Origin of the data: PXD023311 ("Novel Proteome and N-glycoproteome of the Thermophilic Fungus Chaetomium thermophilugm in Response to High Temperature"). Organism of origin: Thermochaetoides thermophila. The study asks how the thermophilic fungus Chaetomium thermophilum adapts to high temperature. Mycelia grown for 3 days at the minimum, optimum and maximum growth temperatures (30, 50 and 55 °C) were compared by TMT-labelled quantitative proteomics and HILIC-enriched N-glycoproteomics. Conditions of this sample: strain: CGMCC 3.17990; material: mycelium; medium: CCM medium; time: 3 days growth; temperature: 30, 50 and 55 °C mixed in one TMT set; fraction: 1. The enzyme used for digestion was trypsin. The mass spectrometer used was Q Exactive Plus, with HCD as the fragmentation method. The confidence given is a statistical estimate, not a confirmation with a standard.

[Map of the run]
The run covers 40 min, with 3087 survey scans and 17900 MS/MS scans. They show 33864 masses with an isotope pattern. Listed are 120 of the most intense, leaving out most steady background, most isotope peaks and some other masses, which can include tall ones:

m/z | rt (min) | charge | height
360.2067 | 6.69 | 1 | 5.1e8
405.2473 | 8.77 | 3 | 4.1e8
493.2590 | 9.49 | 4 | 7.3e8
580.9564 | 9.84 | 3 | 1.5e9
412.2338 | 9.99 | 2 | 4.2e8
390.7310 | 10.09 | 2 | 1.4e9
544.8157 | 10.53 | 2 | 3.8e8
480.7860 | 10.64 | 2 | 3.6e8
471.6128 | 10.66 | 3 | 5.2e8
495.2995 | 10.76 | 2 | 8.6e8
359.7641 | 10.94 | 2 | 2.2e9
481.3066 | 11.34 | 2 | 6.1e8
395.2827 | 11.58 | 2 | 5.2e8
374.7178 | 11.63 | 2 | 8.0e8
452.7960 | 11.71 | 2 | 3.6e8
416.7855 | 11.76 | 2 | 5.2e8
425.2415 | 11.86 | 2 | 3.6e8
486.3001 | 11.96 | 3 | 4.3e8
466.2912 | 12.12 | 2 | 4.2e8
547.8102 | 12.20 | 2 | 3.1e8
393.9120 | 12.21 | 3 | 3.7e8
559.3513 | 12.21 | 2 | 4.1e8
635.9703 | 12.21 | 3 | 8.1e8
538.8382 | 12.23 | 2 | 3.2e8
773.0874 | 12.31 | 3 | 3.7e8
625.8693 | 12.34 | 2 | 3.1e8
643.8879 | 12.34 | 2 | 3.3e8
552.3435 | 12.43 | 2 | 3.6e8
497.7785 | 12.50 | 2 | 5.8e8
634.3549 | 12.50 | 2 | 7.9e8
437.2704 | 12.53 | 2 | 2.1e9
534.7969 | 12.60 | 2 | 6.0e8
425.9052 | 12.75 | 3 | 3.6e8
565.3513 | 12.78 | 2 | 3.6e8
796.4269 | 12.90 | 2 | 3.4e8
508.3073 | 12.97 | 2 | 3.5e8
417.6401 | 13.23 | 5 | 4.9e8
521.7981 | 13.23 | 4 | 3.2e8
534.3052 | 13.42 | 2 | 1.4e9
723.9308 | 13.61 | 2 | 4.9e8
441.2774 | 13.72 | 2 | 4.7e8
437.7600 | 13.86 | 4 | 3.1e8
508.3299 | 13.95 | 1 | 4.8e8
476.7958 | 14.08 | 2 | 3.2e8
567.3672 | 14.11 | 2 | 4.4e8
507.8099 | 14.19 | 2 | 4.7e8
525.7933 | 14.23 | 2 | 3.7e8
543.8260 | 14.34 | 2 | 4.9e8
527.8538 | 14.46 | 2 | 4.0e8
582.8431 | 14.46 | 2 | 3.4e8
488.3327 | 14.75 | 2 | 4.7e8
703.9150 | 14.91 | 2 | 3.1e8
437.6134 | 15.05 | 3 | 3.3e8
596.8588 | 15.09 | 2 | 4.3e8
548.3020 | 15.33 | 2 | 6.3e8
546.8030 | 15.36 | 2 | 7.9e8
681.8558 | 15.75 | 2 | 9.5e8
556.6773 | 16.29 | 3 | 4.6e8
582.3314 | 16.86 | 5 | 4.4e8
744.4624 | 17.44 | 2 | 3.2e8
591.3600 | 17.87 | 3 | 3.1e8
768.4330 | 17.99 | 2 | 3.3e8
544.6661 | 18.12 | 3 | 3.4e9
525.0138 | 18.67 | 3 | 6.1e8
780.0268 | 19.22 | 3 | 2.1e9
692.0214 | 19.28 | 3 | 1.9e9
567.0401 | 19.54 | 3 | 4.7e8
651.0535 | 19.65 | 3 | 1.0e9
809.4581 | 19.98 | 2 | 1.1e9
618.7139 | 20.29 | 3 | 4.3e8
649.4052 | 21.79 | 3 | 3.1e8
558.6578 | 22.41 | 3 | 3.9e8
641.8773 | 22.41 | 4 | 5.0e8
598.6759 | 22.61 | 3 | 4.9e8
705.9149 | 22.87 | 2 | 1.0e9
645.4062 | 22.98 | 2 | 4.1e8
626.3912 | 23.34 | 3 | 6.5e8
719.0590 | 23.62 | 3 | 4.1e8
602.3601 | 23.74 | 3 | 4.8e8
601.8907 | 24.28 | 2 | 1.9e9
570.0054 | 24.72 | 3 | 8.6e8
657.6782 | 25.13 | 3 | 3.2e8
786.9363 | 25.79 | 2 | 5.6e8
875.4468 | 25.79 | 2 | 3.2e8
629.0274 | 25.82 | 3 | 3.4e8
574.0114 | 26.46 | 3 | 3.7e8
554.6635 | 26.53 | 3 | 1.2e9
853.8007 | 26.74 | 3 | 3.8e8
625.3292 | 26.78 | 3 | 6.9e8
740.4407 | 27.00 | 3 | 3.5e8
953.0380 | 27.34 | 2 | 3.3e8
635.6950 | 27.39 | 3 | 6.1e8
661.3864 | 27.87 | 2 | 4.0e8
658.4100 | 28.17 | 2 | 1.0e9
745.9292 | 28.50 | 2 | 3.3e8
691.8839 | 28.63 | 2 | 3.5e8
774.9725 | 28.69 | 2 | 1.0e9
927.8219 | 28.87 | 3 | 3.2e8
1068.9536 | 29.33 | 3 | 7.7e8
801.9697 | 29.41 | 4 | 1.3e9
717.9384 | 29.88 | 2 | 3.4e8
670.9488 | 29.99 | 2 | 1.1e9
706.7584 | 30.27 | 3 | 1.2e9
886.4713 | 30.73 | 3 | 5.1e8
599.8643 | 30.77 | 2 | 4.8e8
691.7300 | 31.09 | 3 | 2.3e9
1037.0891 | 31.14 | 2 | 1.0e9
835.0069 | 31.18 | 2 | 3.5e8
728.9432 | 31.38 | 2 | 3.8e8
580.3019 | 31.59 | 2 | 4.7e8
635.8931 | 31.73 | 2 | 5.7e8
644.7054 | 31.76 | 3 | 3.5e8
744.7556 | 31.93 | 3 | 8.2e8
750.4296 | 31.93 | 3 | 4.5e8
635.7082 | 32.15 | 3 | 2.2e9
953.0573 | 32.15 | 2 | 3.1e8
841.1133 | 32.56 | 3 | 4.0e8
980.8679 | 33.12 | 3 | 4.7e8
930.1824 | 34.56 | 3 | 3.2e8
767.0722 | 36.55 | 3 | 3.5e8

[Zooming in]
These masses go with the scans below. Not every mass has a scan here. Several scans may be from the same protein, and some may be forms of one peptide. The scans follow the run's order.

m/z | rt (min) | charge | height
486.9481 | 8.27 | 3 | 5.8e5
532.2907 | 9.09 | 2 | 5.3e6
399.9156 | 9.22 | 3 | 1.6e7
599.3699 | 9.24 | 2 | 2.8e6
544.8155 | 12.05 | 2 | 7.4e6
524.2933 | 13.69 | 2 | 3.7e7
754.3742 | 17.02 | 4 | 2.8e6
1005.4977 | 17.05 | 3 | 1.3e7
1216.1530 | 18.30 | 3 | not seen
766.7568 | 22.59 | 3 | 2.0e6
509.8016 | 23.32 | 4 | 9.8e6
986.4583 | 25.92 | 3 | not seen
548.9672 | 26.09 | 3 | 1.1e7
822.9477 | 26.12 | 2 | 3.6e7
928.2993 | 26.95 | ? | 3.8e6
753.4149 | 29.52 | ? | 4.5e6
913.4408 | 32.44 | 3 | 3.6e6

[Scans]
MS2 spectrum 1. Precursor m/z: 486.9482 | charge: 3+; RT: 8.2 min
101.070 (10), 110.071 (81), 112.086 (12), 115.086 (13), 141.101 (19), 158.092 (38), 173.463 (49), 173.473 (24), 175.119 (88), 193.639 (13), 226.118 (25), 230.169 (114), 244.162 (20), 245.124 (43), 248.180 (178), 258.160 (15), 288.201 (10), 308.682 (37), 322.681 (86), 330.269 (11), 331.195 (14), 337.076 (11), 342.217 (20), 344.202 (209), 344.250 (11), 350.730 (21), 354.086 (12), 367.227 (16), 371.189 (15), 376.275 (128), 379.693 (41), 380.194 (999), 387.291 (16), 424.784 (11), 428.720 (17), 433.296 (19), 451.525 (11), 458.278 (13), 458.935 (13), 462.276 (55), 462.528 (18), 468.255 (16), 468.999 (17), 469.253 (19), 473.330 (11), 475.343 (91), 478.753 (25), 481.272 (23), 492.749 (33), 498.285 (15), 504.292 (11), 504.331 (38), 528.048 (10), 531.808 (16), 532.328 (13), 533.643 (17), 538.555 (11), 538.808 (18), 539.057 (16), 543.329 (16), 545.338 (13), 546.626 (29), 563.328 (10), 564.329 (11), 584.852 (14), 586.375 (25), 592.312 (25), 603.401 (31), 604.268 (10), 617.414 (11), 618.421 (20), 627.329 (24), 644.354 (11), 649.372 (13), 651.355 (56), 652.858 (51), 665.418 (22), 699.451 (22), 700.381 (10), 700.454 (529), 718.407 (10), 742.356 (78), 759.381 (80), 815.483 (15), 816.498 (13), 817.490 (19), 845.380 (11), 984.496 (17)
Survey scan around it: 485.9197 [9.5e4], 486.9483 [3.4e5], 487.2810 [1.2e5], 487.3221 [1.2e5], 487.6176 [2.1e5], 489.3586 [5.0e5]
Peptide: [TMT6plex]-REEDPQVK[TMT6plex]
Confidence: 0.99
Close rivals: none
Protein: Putative myosin I binding protein (CTHT_0037770, G0S869, Chaetomium thermophilum)
Interpreted peaks: 376.275 [y1] | 475.343 [y2] | 603.401 [y3] | 700.454 [y4] | 350.730 [y4^2] | 815.483 [y5] | 193.639 [b1^2] | 258.160 [b2^2] | 644.354 [b3] | 322.681 [b3^2] | 759.381 [b4] | 380.194 [b4^2] | 428.720 [b5^2] | 984.496 [b6] | 492.749 [b6^2] | 586.375 [y3-NH3] | 342.217 [y4-NH3^2] | 498.285 [b2-NH3] | 627.329 [b3-NH3] | 742.356 [b4-NH3] | 371.189 [b4-H2O^2] | 481.272 [p-NH3^3] | 226.118 [int PQ] | 101.070 [Q immonium] | 112.086 [R-NH3 immonium] | 230.169 [cleaved tag]

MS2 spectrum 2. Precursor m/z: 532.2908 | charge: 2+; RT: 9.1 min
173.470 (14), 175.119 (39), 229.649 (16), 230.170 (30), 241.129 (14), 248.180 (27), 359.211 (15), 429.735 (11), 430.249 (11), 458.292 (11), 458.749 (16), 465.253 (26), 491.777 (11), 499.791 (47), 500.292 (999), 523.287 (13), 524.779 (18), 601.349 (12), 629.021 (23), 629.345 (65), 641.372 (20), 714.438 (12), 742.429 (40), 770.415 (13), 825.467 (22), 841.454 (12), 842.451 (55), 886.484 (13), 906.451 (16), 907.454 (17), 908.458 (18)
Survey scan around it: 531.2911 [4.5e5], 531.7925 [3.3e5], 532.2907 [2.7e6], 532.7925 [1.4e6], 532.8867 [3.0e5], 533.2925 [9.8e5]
Peptide: [TMT6plex]-EAAQLM[Oxidation]R
Confidence: 0.90
Close rivals: none
Protein: Putative 40S ribosomal protein (CTHT_0018890, G0S2Y0, Chaetomium thermophilum)
Interpreted peaks: 175.119 [y1] | 359.211 [b1] | 430.249 [b2] | 629.345 [b4] | 742.429 [b5] | 641.372 [y6-CH4SO] | 825.467 [b6-CH4SO] | 601.349 [a4] | 714.438 [a5] | 500.292 [p-CH4SO^2] | 523.287 [p-H2O^2] | 230.170 [cleaved tag]

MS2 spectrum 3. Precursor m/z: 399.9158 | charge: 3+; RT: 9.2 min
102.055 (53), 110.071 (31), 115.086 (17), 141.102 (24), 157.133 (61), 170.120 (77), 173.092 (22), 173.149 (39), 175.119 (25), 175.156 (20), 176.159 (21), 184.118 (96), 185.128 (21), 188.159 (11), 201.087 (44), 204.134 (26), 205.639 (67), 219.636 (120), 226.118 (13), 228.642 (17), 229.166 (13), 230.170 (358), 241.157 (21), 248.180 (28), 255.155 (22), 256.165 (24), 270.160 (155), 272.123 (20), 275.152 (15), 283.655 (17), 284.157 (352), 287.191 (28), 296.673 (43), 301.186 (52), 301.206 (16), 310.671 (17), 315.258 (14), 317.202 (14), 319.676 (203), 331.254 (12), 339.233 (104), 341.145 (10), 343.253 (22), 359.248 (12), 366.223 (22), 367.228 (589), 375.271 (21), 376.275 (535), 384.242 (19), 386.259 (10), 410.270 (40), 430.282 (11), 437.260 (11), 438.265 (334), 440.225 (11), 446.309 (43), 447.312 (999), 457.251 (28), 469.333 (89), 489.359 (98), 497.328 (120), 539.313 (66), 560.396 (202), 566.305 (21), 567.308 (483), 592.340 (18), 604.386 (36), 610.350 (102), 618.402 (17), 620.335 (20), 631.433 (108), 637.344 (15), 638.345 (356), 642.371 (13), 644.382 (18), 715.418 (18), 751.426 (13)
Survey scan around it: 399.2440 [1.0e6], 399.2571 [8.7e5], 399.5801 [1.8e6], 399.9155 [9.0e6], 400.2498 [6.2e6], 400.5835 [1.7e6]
Peptide: [TMT6plex]-HAEALAK[TMT6plex]
Confidence: 0.99
Close rivals: none
Protein: Putative myosin I binding protein (CTHT_0037770, G0S869, Chaetomium thermophilum)
Interpreted peaks: 376.275 [y1] | 447.312 [y2] | 560.396 [y3] | 631.433 [y4] | 367.228 [b1] | 184.118 [b1^2] | 438.265 [b2] | 219.636 [b2^2] | 567.308 [b3] | 284.157 [b3^2] | 638.345 [b4] | 319.676 [b4^2] | 751.426 [b5] | 359.248 [y1-NH3] | 430.282 [y2-NH3] | 275.152 [b3-H2O^2] | 620.335 [b4-H2O] | 310.671 [b4-H2O^2] | 339.233 [a1] | 410.270 [a2] | 539.313 [a3] | 610.350 [a4] | 157.133 [int AL-CO] | 173.092 [int AE-CO] | 185.128 [int AL] | 201.087 [int AE] | 256.165 [int ALA] | 272.123 [int AEA] | 102.055 [E immonium] | 110.071 [H immonium] | 230.170 [cleaved tag]

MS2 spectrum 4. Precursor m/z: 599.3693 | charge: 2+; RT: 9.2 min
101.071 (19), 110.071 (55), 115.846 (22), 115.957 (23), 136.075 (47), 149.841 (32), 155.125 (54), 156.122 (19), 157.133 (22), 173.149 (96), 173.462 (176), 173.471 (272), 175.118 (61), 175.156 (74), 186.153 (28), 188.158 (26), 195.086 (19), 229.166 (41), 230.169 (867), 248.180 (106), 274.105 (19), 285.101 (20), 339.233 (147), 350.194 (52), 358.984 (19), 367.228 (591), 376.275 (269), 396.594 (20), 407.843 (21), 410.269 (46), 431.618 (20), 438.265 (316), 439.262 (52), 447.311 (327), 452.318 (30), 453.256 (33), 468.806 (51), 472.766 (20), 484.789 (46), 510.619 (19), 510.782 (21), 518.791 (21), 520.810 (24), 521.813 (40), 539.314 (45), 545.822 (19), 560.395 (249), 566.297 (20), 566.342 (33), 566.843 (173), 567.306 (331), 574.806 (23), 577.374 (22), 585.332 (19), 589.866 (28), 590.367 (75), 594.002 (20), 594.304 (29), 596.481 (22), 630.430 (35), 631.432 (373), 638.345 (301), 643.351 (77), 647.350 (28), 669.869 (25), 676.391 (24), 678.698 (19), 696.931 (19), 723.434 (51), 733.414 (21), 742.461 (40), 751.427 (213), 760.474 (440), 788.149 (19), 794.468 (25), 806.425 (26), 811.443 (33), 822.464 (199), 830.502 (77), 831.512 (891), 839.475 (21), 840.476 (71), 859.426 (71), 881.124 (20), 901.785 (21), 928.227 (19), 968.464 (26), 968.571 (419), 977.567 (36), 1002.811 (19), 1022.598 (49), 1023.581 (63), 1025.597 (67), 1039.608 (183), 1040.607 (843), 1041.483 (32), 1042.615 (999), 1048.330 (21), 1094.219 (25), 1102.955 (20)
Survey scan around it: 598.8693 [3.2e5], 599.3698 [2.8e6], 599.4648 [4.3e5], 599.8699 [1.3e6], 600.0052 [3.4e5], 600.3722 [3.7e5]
The same neutral mass as scan 3, at another charge and at about the same time. The peaks in common include that scan's b2, b3, b4, b5, y1, y2, y3 and y4.
Peptide: [TMT6plex]-HAEALAK[TMT6plex]
Confidence: 0.99
Close rivals: none
Protein: Putative myosin I binding protein (CTHT_0037770, G0S869, Chaetomium thermophilum)
Interpreted peaks: 376.275 [y1] | 447.311 [y2] | 560.395 [y3] | 631.432 [y4] | 760.474 [y5] | 831.512 [y6] | 367.228 [b1] | 438.265 [b2] | 567.306 [b3] | 638.345 [b4] | 751.427 [b5] | 822.464 [b6] | 742.461 [y5-H2O] | 733.414 [b5-H2O] | 339.233 [a1] | 410.269 [a2] | 539.314 [a3] | 723.434 [a5] | 794.468 [a6] | 590.367 [p-H2O^2] | 110.071 [H immonium] | 230.169 [cleaved tag]

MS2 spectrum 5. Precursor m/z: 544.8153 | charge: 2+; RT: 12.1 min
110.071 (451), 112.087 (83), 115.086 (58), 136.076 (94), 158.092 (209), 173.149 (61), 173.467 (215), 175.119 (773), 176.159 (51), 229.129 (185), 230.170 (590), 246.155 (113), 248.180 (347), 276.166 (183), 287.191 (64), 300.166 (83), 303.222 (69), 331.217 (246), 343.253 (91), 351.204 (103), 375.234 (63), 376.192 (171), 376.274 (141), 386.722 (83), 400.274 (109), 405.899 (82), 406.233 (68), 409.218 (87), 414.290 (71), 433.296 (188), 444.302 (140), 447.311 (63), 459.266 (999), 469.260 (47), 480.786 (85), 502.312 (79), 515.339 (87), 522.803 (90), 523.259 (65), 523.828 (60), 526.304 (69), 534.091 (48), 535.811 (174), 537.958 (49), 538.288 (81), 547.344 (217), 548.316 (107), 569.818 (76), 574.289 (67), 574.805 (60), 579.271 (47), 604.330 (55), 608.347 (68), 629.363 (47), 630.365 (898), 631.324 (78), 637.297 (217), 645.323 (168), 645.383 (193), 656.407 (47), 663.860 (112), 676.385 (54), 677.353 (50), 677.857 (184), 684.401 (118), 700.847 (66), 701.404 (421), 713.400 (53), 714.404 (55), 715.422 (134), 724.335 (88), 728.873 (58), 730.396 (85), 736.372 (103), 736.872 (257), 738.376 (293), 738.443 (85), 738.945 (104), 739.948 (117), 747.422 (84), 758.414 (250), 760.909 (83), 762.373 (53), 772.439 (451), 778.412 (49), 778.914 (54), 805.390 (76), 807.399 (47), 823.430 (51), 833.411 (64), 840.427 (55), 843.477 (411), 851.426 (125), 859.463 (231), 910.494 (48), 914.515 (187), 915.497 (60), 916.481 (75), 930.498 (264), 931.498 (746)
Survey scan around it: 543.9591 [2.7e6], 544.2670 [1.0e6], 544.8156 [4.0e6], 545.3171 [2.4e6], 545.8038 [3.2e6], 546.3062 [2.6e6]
Peptide: [TMT6plex]-TIADAAAAR
Confidence: 0.99
Close rivals: none
Protein: Putative myosin I binding protein (CTHT_0037770, G0S869, Chaetomium thermophilum)
Interpreted peaks: 175.119 [y1] | 246.155 [y2] | 459.266 [y5] | 574.289 [y6] | 645.323 [y7] | 758.414 [y8] | 331.217 [b1] | 444.302 [b2] | 515.339 [b3] | 630.365 [b4] | 701.404 [b5] | 772.439 [b6] | 843.477 [b7] | 914.515 [b8] | 158.092 [y1-NH3] | 229.129 [y2-NH3] | 300.166 [y3-NH3] | 303.222 [a1] | 535.811 [p-H2O^2] | 112.087 [R-NH3 immonium] | 230.170 [cleaved tag]

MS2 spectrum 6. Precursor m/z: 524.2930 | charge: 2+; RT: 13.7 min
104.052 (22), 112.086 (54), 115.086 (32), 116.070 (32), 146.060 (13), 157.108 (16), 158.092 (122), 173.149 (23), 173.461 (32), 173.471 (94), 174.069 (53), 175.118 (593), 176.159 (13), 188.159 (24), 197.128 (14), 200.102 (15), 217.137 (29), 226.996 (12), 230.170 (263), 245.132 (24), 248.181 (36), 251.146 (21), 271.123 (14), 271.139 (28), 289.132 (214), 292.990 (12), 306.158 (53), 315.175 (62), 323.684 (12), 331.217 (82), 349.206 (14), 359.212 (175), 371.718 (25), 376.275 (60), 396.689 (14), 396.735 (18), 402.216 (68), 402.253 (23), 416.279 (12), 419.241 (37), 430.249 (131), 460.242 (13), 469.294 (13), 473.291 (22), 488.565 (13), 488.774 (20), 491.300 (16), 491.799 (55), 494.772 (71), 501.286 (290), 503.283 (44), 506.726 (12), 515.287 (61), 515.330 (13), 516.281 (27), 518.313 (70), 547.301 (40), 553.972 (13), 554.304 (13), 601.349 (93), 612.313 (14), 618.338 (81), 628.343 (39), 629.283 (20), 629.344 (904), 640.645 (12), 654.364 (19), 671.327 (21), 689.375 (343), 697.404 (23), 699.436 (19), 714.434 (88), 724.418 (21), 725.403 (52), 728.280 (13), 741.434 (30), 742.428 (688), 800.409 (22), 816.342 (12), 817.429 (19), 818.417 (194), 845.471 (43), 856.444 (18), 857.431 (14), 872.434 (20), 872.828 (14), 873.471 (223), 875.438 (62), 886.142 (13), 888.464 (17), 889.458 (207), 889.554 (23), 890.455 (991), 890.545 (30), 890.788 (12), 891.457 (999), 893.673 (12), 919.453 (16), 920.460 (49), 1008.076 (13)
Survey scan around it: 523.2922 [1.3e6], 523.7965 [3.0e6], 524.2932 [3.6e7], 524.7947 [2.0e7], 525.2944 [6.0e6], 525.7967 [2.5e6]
Compared with scan 2, this peptide measures about 16.00 Da lighter. The peaks in common include scan 2's b1, b2, b4, b5 and y1.
Peptide: [TMT6plex]-EAAQLMR
Confidence: 0.99
Close rivals: none
Protein: Putative 40S ribosomal protein (CTHT_0018890, G0S2Y0, Chaetomium thermophilum)
Interpreted peaks: 175.118 [y1] | 306.158 [y2] | 419.241 [y3] | 547.301 [y4] | 618.338 [y5] | 689.375 [y6] | 359.212 [b1] | 430.249 [b2] | 501.286 [b3] | 629.344 [b4] | 742.428 [b5] | 873.471 [b6] | 157.108 [y1-H2O] | 158.092 [y1-NH3] | 289.132 [y2-NH3] | 402.216 [y3-NH3] | 612.313 [b4-NH3] | 724.418 [b5-H2O] | 725.403 [b5-NH3] | 856.444 [b6-NH3] | 331.217 [a1] | 402.253 [a2] | 473.291 [a3] | 601.349 [a4] | 714.434 [a5] | 845.471 [a6] | 515.287 [p-H2O^2] | 200.102 [int AQ] | 217.137 [int LM-CO] | 245.132 [int LM] | 271.139 [int AAQ] | 104.052 [M immonium] | 112.086 [R-NH3 immonium] | 230.170 [cleaved tag]

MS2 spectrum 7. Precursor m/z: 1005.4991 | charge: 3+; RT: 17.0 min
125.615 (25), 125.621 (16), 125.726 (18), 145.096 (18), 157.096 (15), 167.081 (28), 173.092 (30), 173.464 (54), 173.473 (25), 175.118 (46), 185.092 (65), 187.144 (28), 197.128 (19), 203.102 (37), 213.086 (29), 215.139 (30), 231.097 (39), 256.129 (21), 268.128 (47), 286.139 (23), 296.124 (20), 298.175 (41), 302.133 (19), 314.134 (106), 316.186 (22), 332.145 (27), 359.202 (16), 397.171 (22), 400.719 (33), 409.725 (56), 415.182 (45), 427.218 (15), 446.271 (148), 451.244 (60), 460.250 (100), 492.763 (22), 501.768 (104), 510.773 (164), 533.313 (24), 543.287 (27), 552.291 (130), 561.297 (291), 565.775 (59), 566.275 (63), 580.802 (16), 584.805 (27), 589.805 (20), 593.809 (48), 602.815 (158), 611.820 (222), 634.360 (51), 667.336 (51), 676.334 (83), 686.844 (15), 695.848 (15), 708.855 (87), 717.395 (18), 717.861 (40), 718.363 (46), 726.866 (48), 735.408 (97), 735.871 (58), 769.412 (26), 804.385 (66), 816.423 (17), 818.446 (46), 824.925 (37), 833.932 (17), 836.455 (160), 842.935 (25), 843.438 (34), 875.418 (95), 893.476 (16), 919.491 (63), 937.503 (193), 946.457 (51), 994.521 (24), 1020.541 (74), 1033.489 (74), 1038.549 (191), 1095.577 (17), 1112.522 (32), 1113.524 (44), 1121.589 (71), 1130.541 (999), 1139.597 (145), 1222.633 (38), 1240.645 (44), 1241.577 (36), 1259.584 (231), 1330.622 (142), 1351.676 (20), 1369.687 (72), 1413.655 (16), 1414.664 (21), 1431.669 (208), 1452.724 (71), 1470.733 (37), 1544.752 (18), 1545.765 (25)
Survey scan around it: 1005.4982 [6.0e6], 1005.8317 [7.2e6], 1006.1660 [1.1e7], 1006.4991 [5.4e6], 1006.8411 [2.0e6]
Peptide: [TMT6plex]-TTTTTTTTTTETITAEPSAAQDDSALR
Confidence: 0.99
Close rivals: none
Protein: Putative 40S ribosomal protein (CTHT_0018890, G0S2Y0, Chaetomium thermophilum)
Interpreted peaks: 175.118 [y1] | 446.271 [y4] | 561.297 [y5] | 804.385 [y7] | 875.418 [y8] | 946.457 [y9] | 1033.489 [y10] | 1130.541 [y11] | 565.775 [y11^2] | 1259.584 [y12] | 1330.622 [y13] | 1431.669 [y14] | 1544.752 [y15] | 533.313 [b3] | 634.360 [b4] | 735.408 [b5] | 836.455 [b6] | 937.503 [b7] | 1038.549 [b8] | 1139.597 [b9] | 1240.645 [b10] | 1369.687 [b11] | 1470.733 [b12] | 543.287 [y5-H2O] | 1112.522 [y11-H2O] | 1113.524 [y11-NH3] | 1413.655 [y14-H2O] | 717.395 [b5-H2O] | 818.446 [b6-H2O] | 919.491 [b7-H2O] | 1020.541 [b8-H2O] | 1121.589 [b9-H2O] | 1222.633 [b10-H2O] | 1351.676 [b11-H2O] | 1452.724 [b12-H2O] | 145.096 [int TA-CO] | 157.096 [int PS-CO] | 167.081 [int PS-H2O] | 173.092 [int TA] | 185.092 [int PS] | 187.144 [int TI-CO] | 197.128 [int TI-H2O] | 203.102 [int TT] | 213.086 [int TE-H2O] | 215.139 [int TI] | 231.097 [int TE] | 256.129 [int PSA] | 296.124 [int EPS-H2O] | 298.175 [int TIT-H2O] | 302.133 [int TAE] | 314.134 [int EPS] | 316.186 [int TIT] | 332.145 [int TTE] | 566.275 [y11^2+i] | 1414.664 [y14-H2O+i] | 1545.765 [y15+i]

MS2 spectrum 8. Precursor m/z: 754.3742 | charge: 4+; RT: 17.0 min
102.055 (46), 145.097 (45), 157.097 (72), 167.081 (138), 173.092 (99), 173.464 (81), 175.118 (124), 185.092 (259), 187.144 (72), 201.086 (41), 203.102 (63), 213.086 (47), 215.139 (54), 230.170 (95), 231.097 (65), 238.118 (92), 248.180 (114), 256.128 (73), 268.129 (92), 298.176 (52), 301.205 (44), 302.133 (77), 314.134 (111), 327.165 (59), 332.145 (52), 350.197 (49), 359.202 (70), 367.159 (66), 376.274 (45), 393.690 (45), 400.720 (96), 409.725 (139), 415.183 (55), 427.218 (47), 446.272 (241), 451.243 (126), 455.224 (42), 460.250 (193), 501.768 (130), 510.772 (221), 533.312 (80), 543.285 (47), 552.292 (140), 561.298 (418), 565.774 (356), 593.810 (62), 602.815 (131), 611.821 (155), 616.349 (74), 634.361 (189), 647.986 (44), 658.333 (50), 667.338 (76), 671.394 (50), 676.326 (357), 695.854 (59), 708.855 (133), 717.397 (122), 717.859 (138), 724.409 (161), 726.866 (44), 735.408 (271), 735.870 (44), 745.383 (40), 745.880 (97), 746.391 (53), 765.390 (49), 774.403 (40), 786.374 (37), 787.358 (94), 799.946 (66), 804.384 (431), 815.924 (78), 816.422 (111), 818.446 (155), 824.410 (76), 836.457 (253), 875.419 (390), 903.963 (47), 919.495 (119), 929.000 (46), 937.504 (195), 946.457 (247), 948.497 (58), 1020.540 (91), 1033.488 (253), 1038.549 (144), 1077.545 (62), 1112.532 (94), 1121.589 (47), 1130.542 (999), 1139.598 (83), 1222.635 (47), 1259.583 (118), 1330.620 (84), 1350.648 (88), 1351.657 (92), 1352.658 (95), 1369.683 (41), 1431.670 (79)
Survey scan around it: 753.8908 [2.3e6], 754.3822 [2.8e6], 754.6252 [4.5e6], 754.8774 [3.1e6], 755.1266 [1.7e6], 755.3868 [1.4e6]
The same neutral mass as scan 7, in a different charge state and at about the same time. Shared peaks include that scan's y8, y9, y10, y11, y11^2, y12, y13 and y14.
Peptide: [TMT6plex]-TTTTTTTTTTETITAEPSAAQDDSALR
Confidence: 0.99
Close rivals: none
Protein: Putative 40S ribosomal protein (CTHT_0018890, G0S2Y0, Chaetomium thermophilum)
Interpreted peaks: 175.118 [y1] | 446.272 [y4] | 561.298 [y5] | 676.326 [y6] | 804.384 [y7] | 875.419 [y8] | 946.457 [y9] | 1033.488 [y10] | 1130.542 [y11] | 565.774 [y11^2] | 1259.583 [y12] | 1330.620 [y13] | 1431.670 [y14] | 533.312 [b3] | 634.361 [b4] | 735.408 [b5] | 836.457 [b6] | 937.504 [b7] | 1038.549 [b8] | 1139.598 [b9] | 1369.683 [b11] | 543.285 [y5-H2O] | 786.374 [y7-H2O] | 787.358 [y7-NH3] | 393.690 [y7-H2O^2] | 1112.532 [y11-H2O] | 616.349 [b4-H2O] | 717.397 [b5-H2O] | 818.446 [b6-H2O] | 919.495 [b7-H2O] | 1020.540 [b8-H2O] | 1121.589 [b9-H2O] | 1222.635 [b10-H2O] | 145.097 [int TA-CO] | 157.097 [int PS-CO] | 167.081 [int PS-H2O] | 173.092 [int TA] | 185.092 [int PS] | 187.144 [int TI-CO] | 201.086 [int AE] | 203.102 [int TT] | 213.086 [int TE-H2O] | 215.139 [int TI] | 231.097 [int TE] | 238.118 [int PSA-H2O] | 256.128 [int PSA] | 302.133 [int TAE] | 314.134 [int EPS] | 327.165 [int PSAA] | 332.145 [int TTE] | 455.224 [int PSAAQ] | 102.055 [E immonium] | 230.170 [cleaved tag]

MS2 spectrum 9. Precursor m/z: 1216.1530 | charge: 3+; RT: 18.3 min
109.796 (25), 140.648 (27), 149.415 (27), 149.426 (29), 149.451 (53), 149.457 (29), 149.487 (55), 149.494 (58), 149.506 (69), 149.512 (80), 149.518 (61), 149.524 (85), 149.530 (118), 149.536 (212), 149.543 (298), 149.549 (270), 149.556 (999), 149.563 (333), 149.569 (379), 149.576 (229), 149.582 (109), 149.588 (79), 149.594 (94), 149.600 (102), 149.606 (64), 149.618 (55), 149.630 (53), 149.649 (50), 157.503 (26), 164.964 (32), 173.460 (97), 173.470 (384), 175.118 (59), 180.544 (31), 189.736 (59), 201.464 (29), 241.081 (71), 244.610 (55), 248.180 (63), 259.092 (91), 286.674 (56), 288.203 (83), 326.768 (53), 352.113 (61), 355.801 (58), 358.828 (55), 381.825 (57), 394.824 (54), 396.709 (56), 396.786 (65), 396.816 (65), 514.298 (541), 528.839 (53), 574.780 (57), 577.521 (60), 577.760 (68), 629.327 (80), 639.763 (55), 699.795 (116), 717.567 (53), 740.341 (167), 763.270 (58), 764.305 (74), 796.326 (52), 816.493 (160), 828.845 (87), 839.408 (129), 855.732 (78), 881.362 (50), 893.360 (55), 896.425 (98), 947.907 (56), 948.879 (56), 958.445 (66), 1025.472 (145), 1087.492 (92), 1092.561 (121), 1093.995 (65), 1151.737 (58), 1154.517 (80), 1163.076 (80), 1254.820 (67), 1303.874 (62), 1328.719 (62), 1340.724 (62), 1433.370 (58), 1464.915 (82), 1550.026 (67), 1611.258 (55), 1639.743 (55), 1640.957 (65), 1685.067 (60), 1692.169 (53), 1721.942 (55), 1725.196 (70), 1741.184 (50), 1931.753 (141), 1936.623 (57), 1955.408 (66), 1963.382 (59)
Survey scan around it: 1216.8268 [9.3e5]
Peptide: [TMT6plex]-HEEDVGEEEDEEEEEEEEEEDDVDPEIR
Confidence: 0.99
Close rivals: none
Protein: Putative myosin I binding protein (CTHT_0037770, G0S869, Chaetomium thermophilum)
Interpreted peaks: 175.118 [y1] | 288.203 [y2] | 514.298 [y4] | 629.327 [y5] | 958.445 [y8] | 1087.492 [y9] | 740.341 [b4] | 839.408 [b5] | 896.425 [b6] | 1025.472 [b7] | 1154.517 [b8] | 577.760 [b8^2] | 699.795 [b10^2] | 828.845 [b12^2] | 893.360 [b13^2] | 948.879 [b14-H2O^2]

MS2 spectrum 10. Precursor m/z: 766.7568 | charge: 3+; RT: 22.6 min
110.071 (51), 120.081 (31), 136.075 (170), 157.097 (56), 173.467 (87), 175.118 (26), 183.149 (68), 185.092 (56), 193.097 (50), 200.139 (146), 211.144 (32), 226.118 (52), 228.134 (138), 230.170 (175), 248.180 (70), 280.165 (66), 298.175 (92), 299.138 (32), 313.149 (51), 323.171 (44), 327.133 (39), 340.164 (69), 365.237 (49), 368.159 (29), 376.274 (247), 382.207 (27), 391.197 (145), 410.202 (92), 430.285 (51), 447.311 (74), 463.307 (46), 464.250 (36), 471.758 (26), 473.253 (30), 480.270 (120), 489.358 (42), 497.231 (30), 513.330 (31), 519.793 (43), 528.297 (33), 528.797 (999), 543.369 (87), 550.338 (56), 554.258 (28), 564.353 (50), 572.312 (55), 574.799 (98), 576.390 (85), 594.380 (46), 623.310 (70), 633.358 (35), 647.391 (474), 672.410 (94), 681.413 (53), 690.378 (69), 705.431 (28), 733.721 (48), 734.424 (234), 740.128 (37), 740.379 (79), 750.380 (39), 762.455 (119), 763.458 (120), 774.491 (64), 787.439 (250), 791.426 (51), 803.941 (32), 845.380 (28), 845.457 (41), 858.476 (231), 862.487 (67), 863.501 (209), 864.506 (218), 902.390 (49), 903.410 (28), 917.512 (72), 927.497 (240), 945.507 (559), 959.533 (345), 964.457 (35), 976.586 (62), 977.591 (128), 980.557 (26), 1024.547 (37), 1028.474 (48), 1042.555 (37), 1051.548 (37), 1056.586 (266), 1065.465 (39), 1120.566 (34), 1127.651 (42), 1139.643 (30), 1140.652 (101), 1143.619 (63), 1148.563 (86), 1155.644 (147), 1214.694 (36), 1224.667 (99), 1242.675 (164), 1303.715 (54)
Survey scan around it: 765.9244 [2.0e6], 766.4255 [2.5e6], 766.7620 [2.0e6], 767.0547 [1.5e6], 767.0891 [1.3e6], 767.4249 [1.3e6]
Peptide: [TMT6plex]-SIIEDASPISPPQSPSSK[TMT6plex]
Confidence: 0.99
Close rivals: none
Protein: Putative myosin I binding protein (CTHT_0037770, G0S869, Chaetomium thermophilum)
Interpreted peaks: 376.274 [y1] | 463.307 [y2] | 550.338 [y3] | 647.391 [y4] | 734.424 [y5] | 862.487 [y6] | 959.533 [y7] | 480.270 [y7^2] | 1056.586 [y8] | 528.797 [y8^2] | 1143.619 [y9] | 572.312 [y9^2] | 430.285 [b2] | 543.369 [b3] | 672.410 [b4] | 787.439 [b5] | 858.476 [b6] | 945.507 [b7] | 1042.555 [b8] | 1155.644 [b9] | 1242.675 [b10] | 845.457 [y6-NH3] | 471.758 [y7-NH3^2] | 519.793 [y8-H2O^2] | 927.497 [b7-H2O] | 1024.547 [b8-H2O] | 1224.667 [b10-H2O] | 917.512 [a7] | 1127.651 [a9] | 157.097 [int SP-CO] | 183.149 [int PI-CO] | 185.092 [int SP] | 211.144 [int PI] | 226.118 [int PQ] | 280.165 [int SPI-H2O] | 298.175 [int SPI] | 313.149 [int PQS] | 323.171 [int PPQ] | 410.202 [int SPPQ] | 497.231 [int PQSPS] | 230.170 [cleaved tag]

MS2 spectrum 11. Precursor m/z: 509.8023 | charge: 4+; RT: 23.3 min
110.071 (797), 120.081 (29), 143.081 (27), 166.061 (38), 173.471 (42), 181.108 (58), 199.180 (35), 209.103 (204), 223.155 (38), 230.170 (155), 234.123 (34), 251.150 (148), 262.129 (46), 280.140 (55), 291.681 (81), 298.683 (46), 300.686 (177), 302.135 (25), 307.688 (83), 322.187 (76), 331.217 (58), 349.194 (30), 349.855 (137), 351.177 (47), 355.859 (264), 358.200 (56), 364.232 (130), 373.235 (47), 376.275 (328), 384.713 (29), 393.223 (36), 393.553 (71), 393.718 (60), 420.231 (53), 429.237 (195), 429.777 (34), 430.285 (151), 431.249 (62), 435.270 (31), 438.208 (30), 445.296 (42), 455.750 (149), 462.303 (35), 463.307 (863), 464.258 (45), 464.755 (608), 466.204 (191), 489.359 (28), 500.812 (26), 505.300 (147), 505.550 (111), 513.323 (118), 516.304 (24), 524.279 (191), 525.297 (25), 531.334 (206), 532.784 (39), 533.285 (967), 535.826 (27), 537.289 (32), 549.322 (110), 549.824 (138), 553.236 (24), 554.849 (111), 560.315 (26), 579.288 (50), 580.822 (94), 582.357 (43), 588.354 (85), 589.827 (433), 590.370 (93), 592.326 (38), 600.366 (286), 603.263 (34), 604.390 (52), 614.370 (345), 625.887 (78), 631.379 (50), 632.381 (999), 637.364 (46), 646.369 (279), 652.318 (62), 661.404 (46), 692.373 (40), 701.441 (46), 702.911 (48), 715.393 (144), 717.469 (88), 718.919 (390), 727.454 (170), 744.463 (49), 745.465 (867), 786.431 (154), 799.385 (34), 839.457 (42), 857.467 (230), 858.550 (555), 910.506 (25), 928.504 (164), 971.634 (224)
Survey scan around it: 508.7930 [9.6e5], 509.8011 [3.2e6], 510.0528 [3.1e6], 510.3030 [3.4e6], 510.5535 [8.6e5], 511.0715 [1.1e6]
Peptide: [TMT6plex]-TVTTILLHAAADHSK[TMT6plex]
Confidence: 0.99
Close rivals: none
Protein: Translation initiation factor eIF-2B alpha subunit-like protein (CTHT_0030610, G0S441, Chaetomium thermophilum)
Interpreted peaks: 376.275 [y1] | 463.307 [y2] | 600.366 [y3] | 300.686 [y3^2] | 715.393 [y4] | 358.200 [y4^2] | 786.431 [y5] | 393.718 [y5^2] | 857.467 [y6] | 429.237 [y6^2] | 928.504 [y7] | 464.755 [y7^2] | 533.285 [y8^2] | 355.859 [y8^3] | 589.827 [y9^2] | 393.553 [y9^3] | 646.369 [y10^2] | 431.249 [y10^3] | 702.911 [y11^2] | 331.217 [b1] | 430.285 [b2] | 531.334 [b3] | 632.381 [b4] | 745.465 [b5] | 858.550 [b6] | 971.634 [b7] | 554.849 [b8^2] | 590.370 [b9^2] | 625.887 [b10^2] | 661.404 [b11^2] | 718.919 [b12^2] | 525.297 [b13^3] | 445.296 [y2-H2O] | 223.155 [y2-H2O^2] | 582.357 [y3-H2O] | 291.681 [y3-H2O^2] | 349.194 [y4-H2O^2] | 384.713 [y5-H2O^2] | 839.457 [y6-H2O] | 420.231 [y6-H2O^2] | 455.750 [y7-H2O^2] | 524.279 [y8-H2O^2] | 580.822 [y9-H2O^2] | 637.364 [y10-H2O^2] | 513.323 [b3-H2O] | 614.370 [b4-H2O] | 727.454 [b5-H2O] | 604.390 [a4] | 717.469 [a5] | 505.300 [p-H2O^4] | 505.550 [p-NH3^4] | 143.081 [int AA] | 181.108 [int HA-CO] | 209.103 [int HA] | 251.150 [int LH] | 280.140 [int HAA] | 322.187 [int LHA] | 351.177 [int HAAA] | 364.232 [int LLH] | 393.223 [int LHAA] | 435.270 [int LLHA] | 110.071 [H immonium] | 230.170 [cleaved tag]

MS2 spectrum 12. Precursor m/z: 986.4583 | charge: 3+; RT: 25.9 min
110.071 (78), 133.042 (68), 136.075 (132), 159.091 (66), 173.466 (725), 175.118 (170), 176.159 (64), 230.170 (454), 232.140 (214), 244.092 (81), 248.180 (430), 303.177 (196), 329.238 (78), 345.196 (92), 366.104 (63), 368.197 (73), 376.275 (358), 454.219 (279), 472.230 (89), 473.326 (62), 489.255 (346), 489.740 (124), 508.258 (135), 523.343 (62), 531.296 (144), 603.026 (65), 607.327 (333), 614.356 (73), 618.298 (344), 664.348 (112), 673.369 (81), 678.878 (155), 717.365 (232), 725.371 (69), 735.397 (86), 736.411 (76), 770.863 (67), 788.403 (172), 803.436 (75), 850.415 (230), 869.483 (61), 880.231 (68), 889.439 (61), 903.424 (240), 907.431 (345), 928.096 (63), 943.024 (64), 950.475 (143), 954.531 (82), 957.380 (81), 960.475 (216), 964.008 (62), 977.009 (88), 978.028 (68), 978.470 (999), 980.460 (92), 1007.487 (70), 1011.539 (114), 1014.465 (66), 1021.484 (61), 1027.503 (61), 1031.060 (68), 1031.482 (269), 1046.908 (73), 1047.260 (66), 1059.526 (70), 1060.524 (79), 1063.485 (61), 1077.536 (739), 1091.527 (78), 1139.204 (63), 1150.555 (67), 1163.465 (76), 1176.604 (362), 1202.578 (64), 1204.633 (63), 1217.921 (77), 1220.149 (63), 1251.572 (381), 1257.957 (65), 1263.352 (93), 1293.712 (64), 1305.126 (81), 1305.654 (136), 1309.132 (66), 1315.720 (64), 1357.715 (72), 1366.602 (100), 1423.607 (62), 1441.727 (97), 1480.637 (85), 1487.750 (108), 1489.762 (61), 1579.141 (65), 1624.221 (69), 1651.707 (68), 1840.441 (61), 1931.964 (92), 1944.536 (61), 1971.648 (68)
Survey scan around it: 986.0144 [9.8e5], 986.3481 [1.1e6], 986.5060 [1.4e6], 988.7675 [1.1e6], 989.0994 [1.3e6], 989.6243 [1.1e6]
Peptide: [TMT6plex]-DYVGADGAVVEGNGGDGYQDAVEWAGR picked at isotope +1
Confidence: 0.98
Close rivals: none
Protein: Enoyl-CoA hydratase domain-containing protein 3, mitochondrial (CTHT_0055670, G0SC26, Chaetomium thermophilum)
Interpreted peaks: 175.118 [y1] | 232.140 [y2] | 303.177 [y3] | 489.255 [y4] | 618.298 [y5] | 717.365 [y6] | 788.403 [y7] | 903.424 [y8] | 1031.482 [y9] | 1251.572 [y11] | 1366.602 [y12] | 1423.607 [y13] | 1480.637 [y14] | 1651.707 [y16] | 345.196 [b1] | 508.258 [b2] | 607.327 [b3] | 664.348 [b4] | 850.415 [b6] | 907.431 [b7] | 978.470 [b8] | 1077.536 [b9] | 1176.604 [b10] | 1305.654 [b11] | 472.230 [y4-NH3] | 1014.465 [y9-NH3] | 1059.526 [b9-H2O] | 950.475 [a8] | 244.092 [int QD] | 136.075 [Y immonium] | 159.091 [W immonium] | 230.170 [cleaved tag] | 1060.524 [b9-H2O+i]

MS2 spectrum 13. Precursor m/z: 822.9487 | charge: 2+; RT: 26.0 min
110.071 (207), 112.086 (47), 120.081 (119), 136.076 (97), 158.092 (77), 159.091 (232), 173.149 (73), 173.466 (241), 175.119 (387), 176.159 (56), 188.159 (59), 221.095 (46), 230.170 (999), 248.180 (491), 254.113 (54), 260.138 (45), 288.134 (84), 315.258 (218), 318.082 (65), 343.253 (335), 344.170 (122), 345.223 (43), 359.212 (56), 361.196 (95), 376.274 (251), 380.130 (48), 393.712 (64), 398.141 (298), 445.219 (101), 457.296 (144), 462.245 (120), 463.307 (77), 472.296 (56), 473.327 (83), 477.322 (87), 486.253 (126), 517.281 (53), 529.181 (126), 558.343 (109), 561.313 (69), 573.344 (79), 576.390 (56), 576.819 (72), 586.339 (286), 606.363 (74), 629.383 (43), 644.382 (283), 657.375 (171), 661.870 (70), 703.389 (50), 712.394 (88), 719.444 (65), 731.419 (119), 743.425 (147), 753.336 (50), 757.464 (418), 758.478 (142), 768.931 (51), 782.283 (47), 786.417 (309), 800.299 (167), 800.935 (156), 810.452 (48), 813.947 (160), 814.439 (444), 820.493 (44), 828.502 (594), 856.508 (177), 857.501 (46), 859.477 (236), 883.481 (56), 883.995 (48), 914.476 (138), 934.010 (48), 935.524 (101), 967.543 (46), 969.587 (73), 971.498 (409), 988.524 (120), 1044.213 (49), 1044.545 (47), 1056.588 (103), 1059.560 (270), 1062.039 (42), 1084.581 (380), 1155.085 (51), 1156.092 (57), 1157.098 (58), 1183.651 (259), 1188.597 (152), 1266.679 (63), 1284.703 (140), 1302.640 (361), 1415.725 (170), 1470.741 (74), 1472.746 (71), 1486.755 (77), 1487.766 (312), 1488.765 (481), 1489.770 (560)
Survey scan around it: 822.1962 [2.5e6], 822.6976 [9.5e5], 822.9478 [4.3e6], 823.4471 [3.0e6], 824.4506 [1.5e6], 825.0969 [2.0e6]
Peptide: [TMT6plex]-LNEAEQGLVTWR
Confidence: 0.99
Close rivals: none
Protein: Putative 40S ribosomal protein (CTHT_0018890, G0S2Y0, Chaetomium thermophilum)
Interpreted peaks: 175.119 [y1] | 361.196 [y2] | 462.245 [y3] | 561.313 [y4] | 731.419 [y6] | 859.477 [y7] | 988.524 [y8] | 1059.560 [y9] | 1188.597 [y10] | 1302.640 [y11] | 343.253 [b1] | 457.296 [b2] | 586.339 [b3] | 657.375 [b4] | 786.417 [b5] | 914.476 [b6] | 971.498 [b7] | 1084.581 [b8] | 1183.651 [b9] | 1284.703 [b10] | 158.092 [y1-NH3] | 344.170 [y2-NH3] | 445.219 [y3-NH3] | 486.253 [y8-NH3^2] | 1266.679 [b10-H2O] | 315.258 [a1] | 558.343 [a3] | 629.383 [a4] | 1056.588 [a8] | 813.947 [p-H2O^2] | 814.439 [p-NH3^2] | 112.086 [R-NH3 immonium] | 159.091 [W immonium] | 230.170 [cleaved tag]

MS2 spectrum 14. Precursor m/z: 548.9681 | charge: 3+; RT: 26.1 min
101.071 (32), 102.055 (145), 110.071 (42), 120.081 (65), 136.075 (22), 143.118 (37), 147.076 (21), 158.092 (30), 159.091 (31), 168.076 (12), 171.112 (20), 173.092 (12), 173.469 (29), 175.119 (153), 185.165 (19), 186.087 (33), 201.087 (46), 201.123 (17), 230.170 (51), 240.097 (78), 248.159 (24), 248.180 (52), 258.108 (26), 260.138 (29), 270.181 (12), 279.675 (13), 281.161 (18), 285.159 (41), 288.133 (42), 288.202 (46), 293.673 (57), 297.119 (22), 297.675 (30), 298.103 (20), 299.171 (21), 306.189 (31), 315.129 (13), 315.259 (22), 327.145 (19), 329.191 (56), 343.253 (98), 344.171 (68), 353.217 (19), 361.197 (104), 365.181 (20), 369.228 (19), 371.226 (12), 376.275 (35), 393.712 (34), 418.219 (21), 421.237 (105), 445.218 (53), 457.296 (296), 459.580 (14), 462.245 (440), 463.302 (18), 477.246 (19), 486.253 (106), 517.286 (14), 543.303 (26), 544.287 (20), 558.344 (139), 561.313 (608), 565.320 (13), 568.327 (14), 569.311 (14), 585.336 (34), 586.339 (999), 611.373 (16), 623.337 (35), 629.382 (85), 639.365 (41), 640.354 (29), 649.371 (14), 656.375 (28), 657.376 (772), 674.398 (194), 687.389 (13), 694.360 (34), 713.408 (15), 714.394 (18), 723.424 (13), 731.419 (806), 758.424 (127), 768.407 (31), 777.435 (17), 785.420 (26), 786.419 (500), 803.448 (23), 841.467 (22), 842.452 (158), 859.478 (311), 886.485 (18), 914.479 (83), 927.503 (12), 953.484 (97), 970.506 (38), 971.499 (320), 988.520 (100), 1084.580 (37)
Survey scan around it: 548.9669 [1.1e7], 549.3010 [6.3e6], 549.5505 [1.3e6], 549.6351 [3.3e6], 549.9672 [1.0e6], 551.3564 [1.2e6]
The same neutral mass as scan 13, in a different charge state and at about the same time. Shared peaks include scan 13's b8, y1, y2, y3, y4, y6, y7 and y8.
Peptide: [TMT6plex]-LNEAEQGLVTWR
Confidence: 0.99
Close rivals: none
Protein: Putative 40S ribosomal protein (CTHT_0018890, G0S2Y0, Chaetomium thermophilum)
Interpreted peaks: 175.119 [y1] | 361.197 [y2] | 462.245 [y3] | 561.313 [y4] | 281.161 [y4^2] | 674.398 [y5] | 731.419 [y6] | 859.478 [y7] | 988.520 [y8] | 343.253 [b1] | 457.296 [b2] | 586.339 [b3] | 657.376 [b4] | 786.419 [b5] | 914.479 [b6] | 971.499 [b7] | 1084.580 [b8] | 158.092 [y1-NH3] | 344.171 [y2-NH3] | 445.218 [y3-NH3] | 543.303 [y4-H2O] | 544.287 [y4-NH3] | 329.191 [y5-NH3^2] | 713.408 [y6-H2O] | 714.394 [y6-NH3] | 841.467 [y7-H2O] | 842.452 [y7-NH3] | 421.237 [y7-H2O^2] | 970.506 [y8-H2O] | 486.253 [y8-NH3^2] | 568.327 [b3-H2O] | 569.311 [b3-NH3] | 639.365 [b4-H2O] | 640.354 [b4-NH3] | 768.407 [b5-H2O] | 953.484 [b7-H2O] | 315.259 [a1] | 558.344 [a3] | 629.382 [a4] | 758.424 [a5] | 886.485 [a6] | 143.118 [int GL-CO] | 171.112 [int GL] | 173.092 [int EA-CO] | 186.087 [int QG] | 201.087 [int EA] | 201.123 [int VT] | 240.097 [int EQ-H2O] | 258.108 [int EQ] | 260.138 [int TW-CO] | 270.181 [int GLV] | 288.133 [int TW] | 297.119 [int NEA-H2O] | 299.171 [int QGL] | 315.129 [int NEA] | 371.226 [int GLVT] | 101.071 [Q immonium] | 102.055 [E immonium] | 159.091 [W immonium] | 230.170 [cleaved tag]

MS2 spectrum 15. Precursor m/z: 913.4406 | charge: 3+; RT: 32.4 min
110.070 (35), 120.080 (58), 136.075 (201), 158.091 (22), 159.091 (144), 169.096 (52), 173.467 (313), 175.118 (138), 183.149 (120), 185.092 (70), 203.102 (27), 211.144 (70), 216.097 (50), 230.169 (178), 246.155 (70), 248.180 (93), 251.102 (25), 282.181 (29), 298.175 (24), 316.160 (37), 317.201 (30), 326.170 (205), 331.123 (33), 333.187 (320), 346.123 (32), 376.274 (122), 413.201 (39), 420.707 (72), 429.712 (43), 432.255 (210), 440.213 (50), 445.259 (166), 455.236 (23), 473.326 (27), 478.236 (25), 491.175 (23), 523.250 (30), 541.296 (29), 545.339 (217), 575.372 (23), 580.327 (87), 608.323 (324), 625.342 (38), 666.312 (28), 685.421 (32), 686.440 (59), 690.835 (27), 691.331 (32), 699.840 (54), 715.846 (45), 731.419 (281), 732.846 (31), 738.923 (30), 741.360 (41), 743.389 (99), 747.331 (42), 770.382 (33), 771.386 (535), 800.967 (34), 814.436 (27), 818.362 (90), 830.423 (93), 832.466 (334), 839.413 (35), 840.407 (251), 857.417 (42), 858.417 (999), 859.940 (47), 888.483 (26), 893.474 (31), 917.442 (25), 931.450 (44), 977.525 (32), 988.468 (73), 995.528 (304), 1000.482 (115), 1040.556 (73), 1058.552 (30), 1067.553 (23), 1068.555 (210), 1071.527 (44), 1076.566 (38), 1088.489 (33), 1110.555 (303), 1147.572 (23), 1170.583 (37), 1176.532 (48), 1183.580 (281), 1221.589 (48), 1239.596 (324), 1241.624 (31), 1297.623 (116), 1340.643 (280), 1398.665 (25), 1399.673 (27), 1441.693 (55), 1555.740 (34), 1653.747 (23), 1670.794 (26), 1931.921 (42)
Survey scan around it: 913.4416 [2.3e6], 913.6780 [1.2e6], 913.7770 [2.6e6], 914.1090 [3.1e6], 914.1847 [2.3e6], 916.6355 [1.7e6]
Peptide: [TMT6plex]-SQYYSPLDNTTEDYTWLVSAR
Confidence: 0.99
Close rivals: none
Protein: Enoyl-CoA hydratase domain-containing protein 3, mitochondrial (CTHT_0055670, G0SC26, Chaetomium thermophilum)
Interpreted peaks: 175.118 [y1] | 246.155 [y2] | 333.187 [y3] | 432.255 [y4] | 545.339 [y5] | 731.419 [y6] | 832.466 [y7] | 995.528 [y8] | 1110.555 [y9] | 1239.596 [y10] | 1340.643 [y11] | 1441.693 [y12] | 1555.740 [y13] | 317.201 [b1] | 445.259 [b2] | 608.323 [b3] | 771.386 [b4] | 858.417 [b5] | 1068.555 [b7] | 1183.580 [b8] | 1297.623 [b9] | 1398.665 [b10] | 158.091 [y1-NH3] | 316.160 [y3-NH3] | 977.525 [y8-H2O] | 1221.589 [y10-H2O] | 1653.747 [y14-NH3] | 840.407 [b5-H2O] | 580.327 [a3] | 743.389 [a4] | 830.423 [a5] | 1040.556 [a7] | 183.149 [int PL-CO] | 185.092 [int SP] | 203.102 [int TT] | 211.144 [int PL] | 216.097 [int NT] | 251.102 [int YS] | 298.175 [int SPL] | 326.170 [int PLD] | 331.123 [int DNT] | 346.123 [int TED] | 413.201 [int SPLD] | 440.213 [int PLDN] | 136.075 [Y immonium] | 159.091 [W immonium] | 230.169 [cleaved tag] | 1399.673 [b10+i]

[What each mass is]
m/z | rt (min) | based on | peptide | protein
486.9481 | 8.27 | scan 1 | [TMT6plex]-REEDPQVK[TMT6plex] | Putative myosin I binding protein (G0S869)
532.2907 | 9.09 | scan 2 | [TMT6plex]-EAAQLM[Oxidation]R | Putative 40S ribosomal protein (G0S2Y0)
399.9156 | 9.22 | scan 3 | [TMT6plex]-HAEALAK[TMT6plex] | Putative myosin I binding protein (G0S869)
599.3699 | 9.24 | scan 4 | [TMT6plex]-HAEALAK[TMT6plex] | Putative myosin I binding protein (G0S869)
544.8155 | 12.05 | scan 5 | [TMT6plex]-TIADAAAAR | Putative myosin I binding protein (G0S869)
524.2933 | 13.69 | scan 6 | [TMT6plex]-EAAQLMR | Putative 40S ribosomal protein (G0S2Y0)
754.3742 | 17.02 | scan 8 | [TMT6plex]-TTTTTTTTTTETITAEPSAAQDDSALR | Putative 40S ribosomal protein (G0S2Y0)
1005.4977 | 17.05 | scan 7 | [TMT6plex]-TTTTTTTTTTETITAEPSAAQDDSALR | Putative 40S ribosomal protein (G0S2Y0)
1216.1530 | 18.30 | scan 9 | [TMT6plex]-HEEDVGEEEDEEEEEEEEEEDDVDPEIR | Putative myosin I binding protein (G0S869)
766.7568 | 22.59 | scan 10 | [TMT6plex]-SIIEDASPISPPQSPSSK[TMT6plex] | Putative myosin I binding protein (G0S869)
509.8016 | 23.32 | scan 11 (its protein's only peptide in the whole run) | [TMT6plex]-TVTTILLHAAADHSK[TMT6plex] | Translation initiation factor eIF-2B alpha subunit-like protein (G0S441) (rests on one peptide)
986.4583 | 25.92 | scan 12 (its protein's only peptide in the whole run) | [TMT6plex]-DYVGADGAVVEGNGGDGYQDAVEWAGR picked at isotope +1 | Enoyl-CoA hydratase domain-containing protein 3, mitochondrial (G0SC26) (rests on one peptide)
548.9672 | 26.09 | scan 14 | [TMT6plex]-LNEAEQGLVTWR | Putative 40S ribosomal protein (G0S2Y0)
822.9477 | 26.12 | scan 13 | [TMT6plex]-LNEAEQGLVTWR | Putative 40S ribosomal protein (G0S2Y0)
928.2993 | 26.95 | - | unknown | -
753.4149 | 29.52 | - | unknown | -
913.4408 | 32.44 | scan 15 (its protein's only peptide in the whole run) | [TMT6plex]-SQYYSPLDNTTEDYTWLVSAR | Enoyl-CoA hydratase domain-containing protein 3, mitochondrial (G0SC26) (rests on one peptide)

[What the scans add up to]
- Scans 1, 3, 4, 5, 9 and 10: 5 peptides of Putative myosin I binding protein (CTHT_0037770, G0S869, Chaetomium thermophilum). These scans cover residues 264-271, 325-331, 435-462, 691-708 and 1056-1064 of its 1215 residues.
- Scans 2, 6, 7, 8, 13 and 14: 3 peptides of Putative 40S ribosomal protein (CTHT_0018890, G0S2Y0, Chaetomium thermophilum). These scans cover residues 272-278, 740-766 and 1034-1045 of its 1118 residues.
- Scans 12 and 15: 2 peptides of Enoyl-CoA hydratase domain-containing protein 3, mitochondrial (CTHT_0055670, G0SC26, Chaetomium thermophilum). These scans cover residues 89-109 and 297-323 of its 352 residues.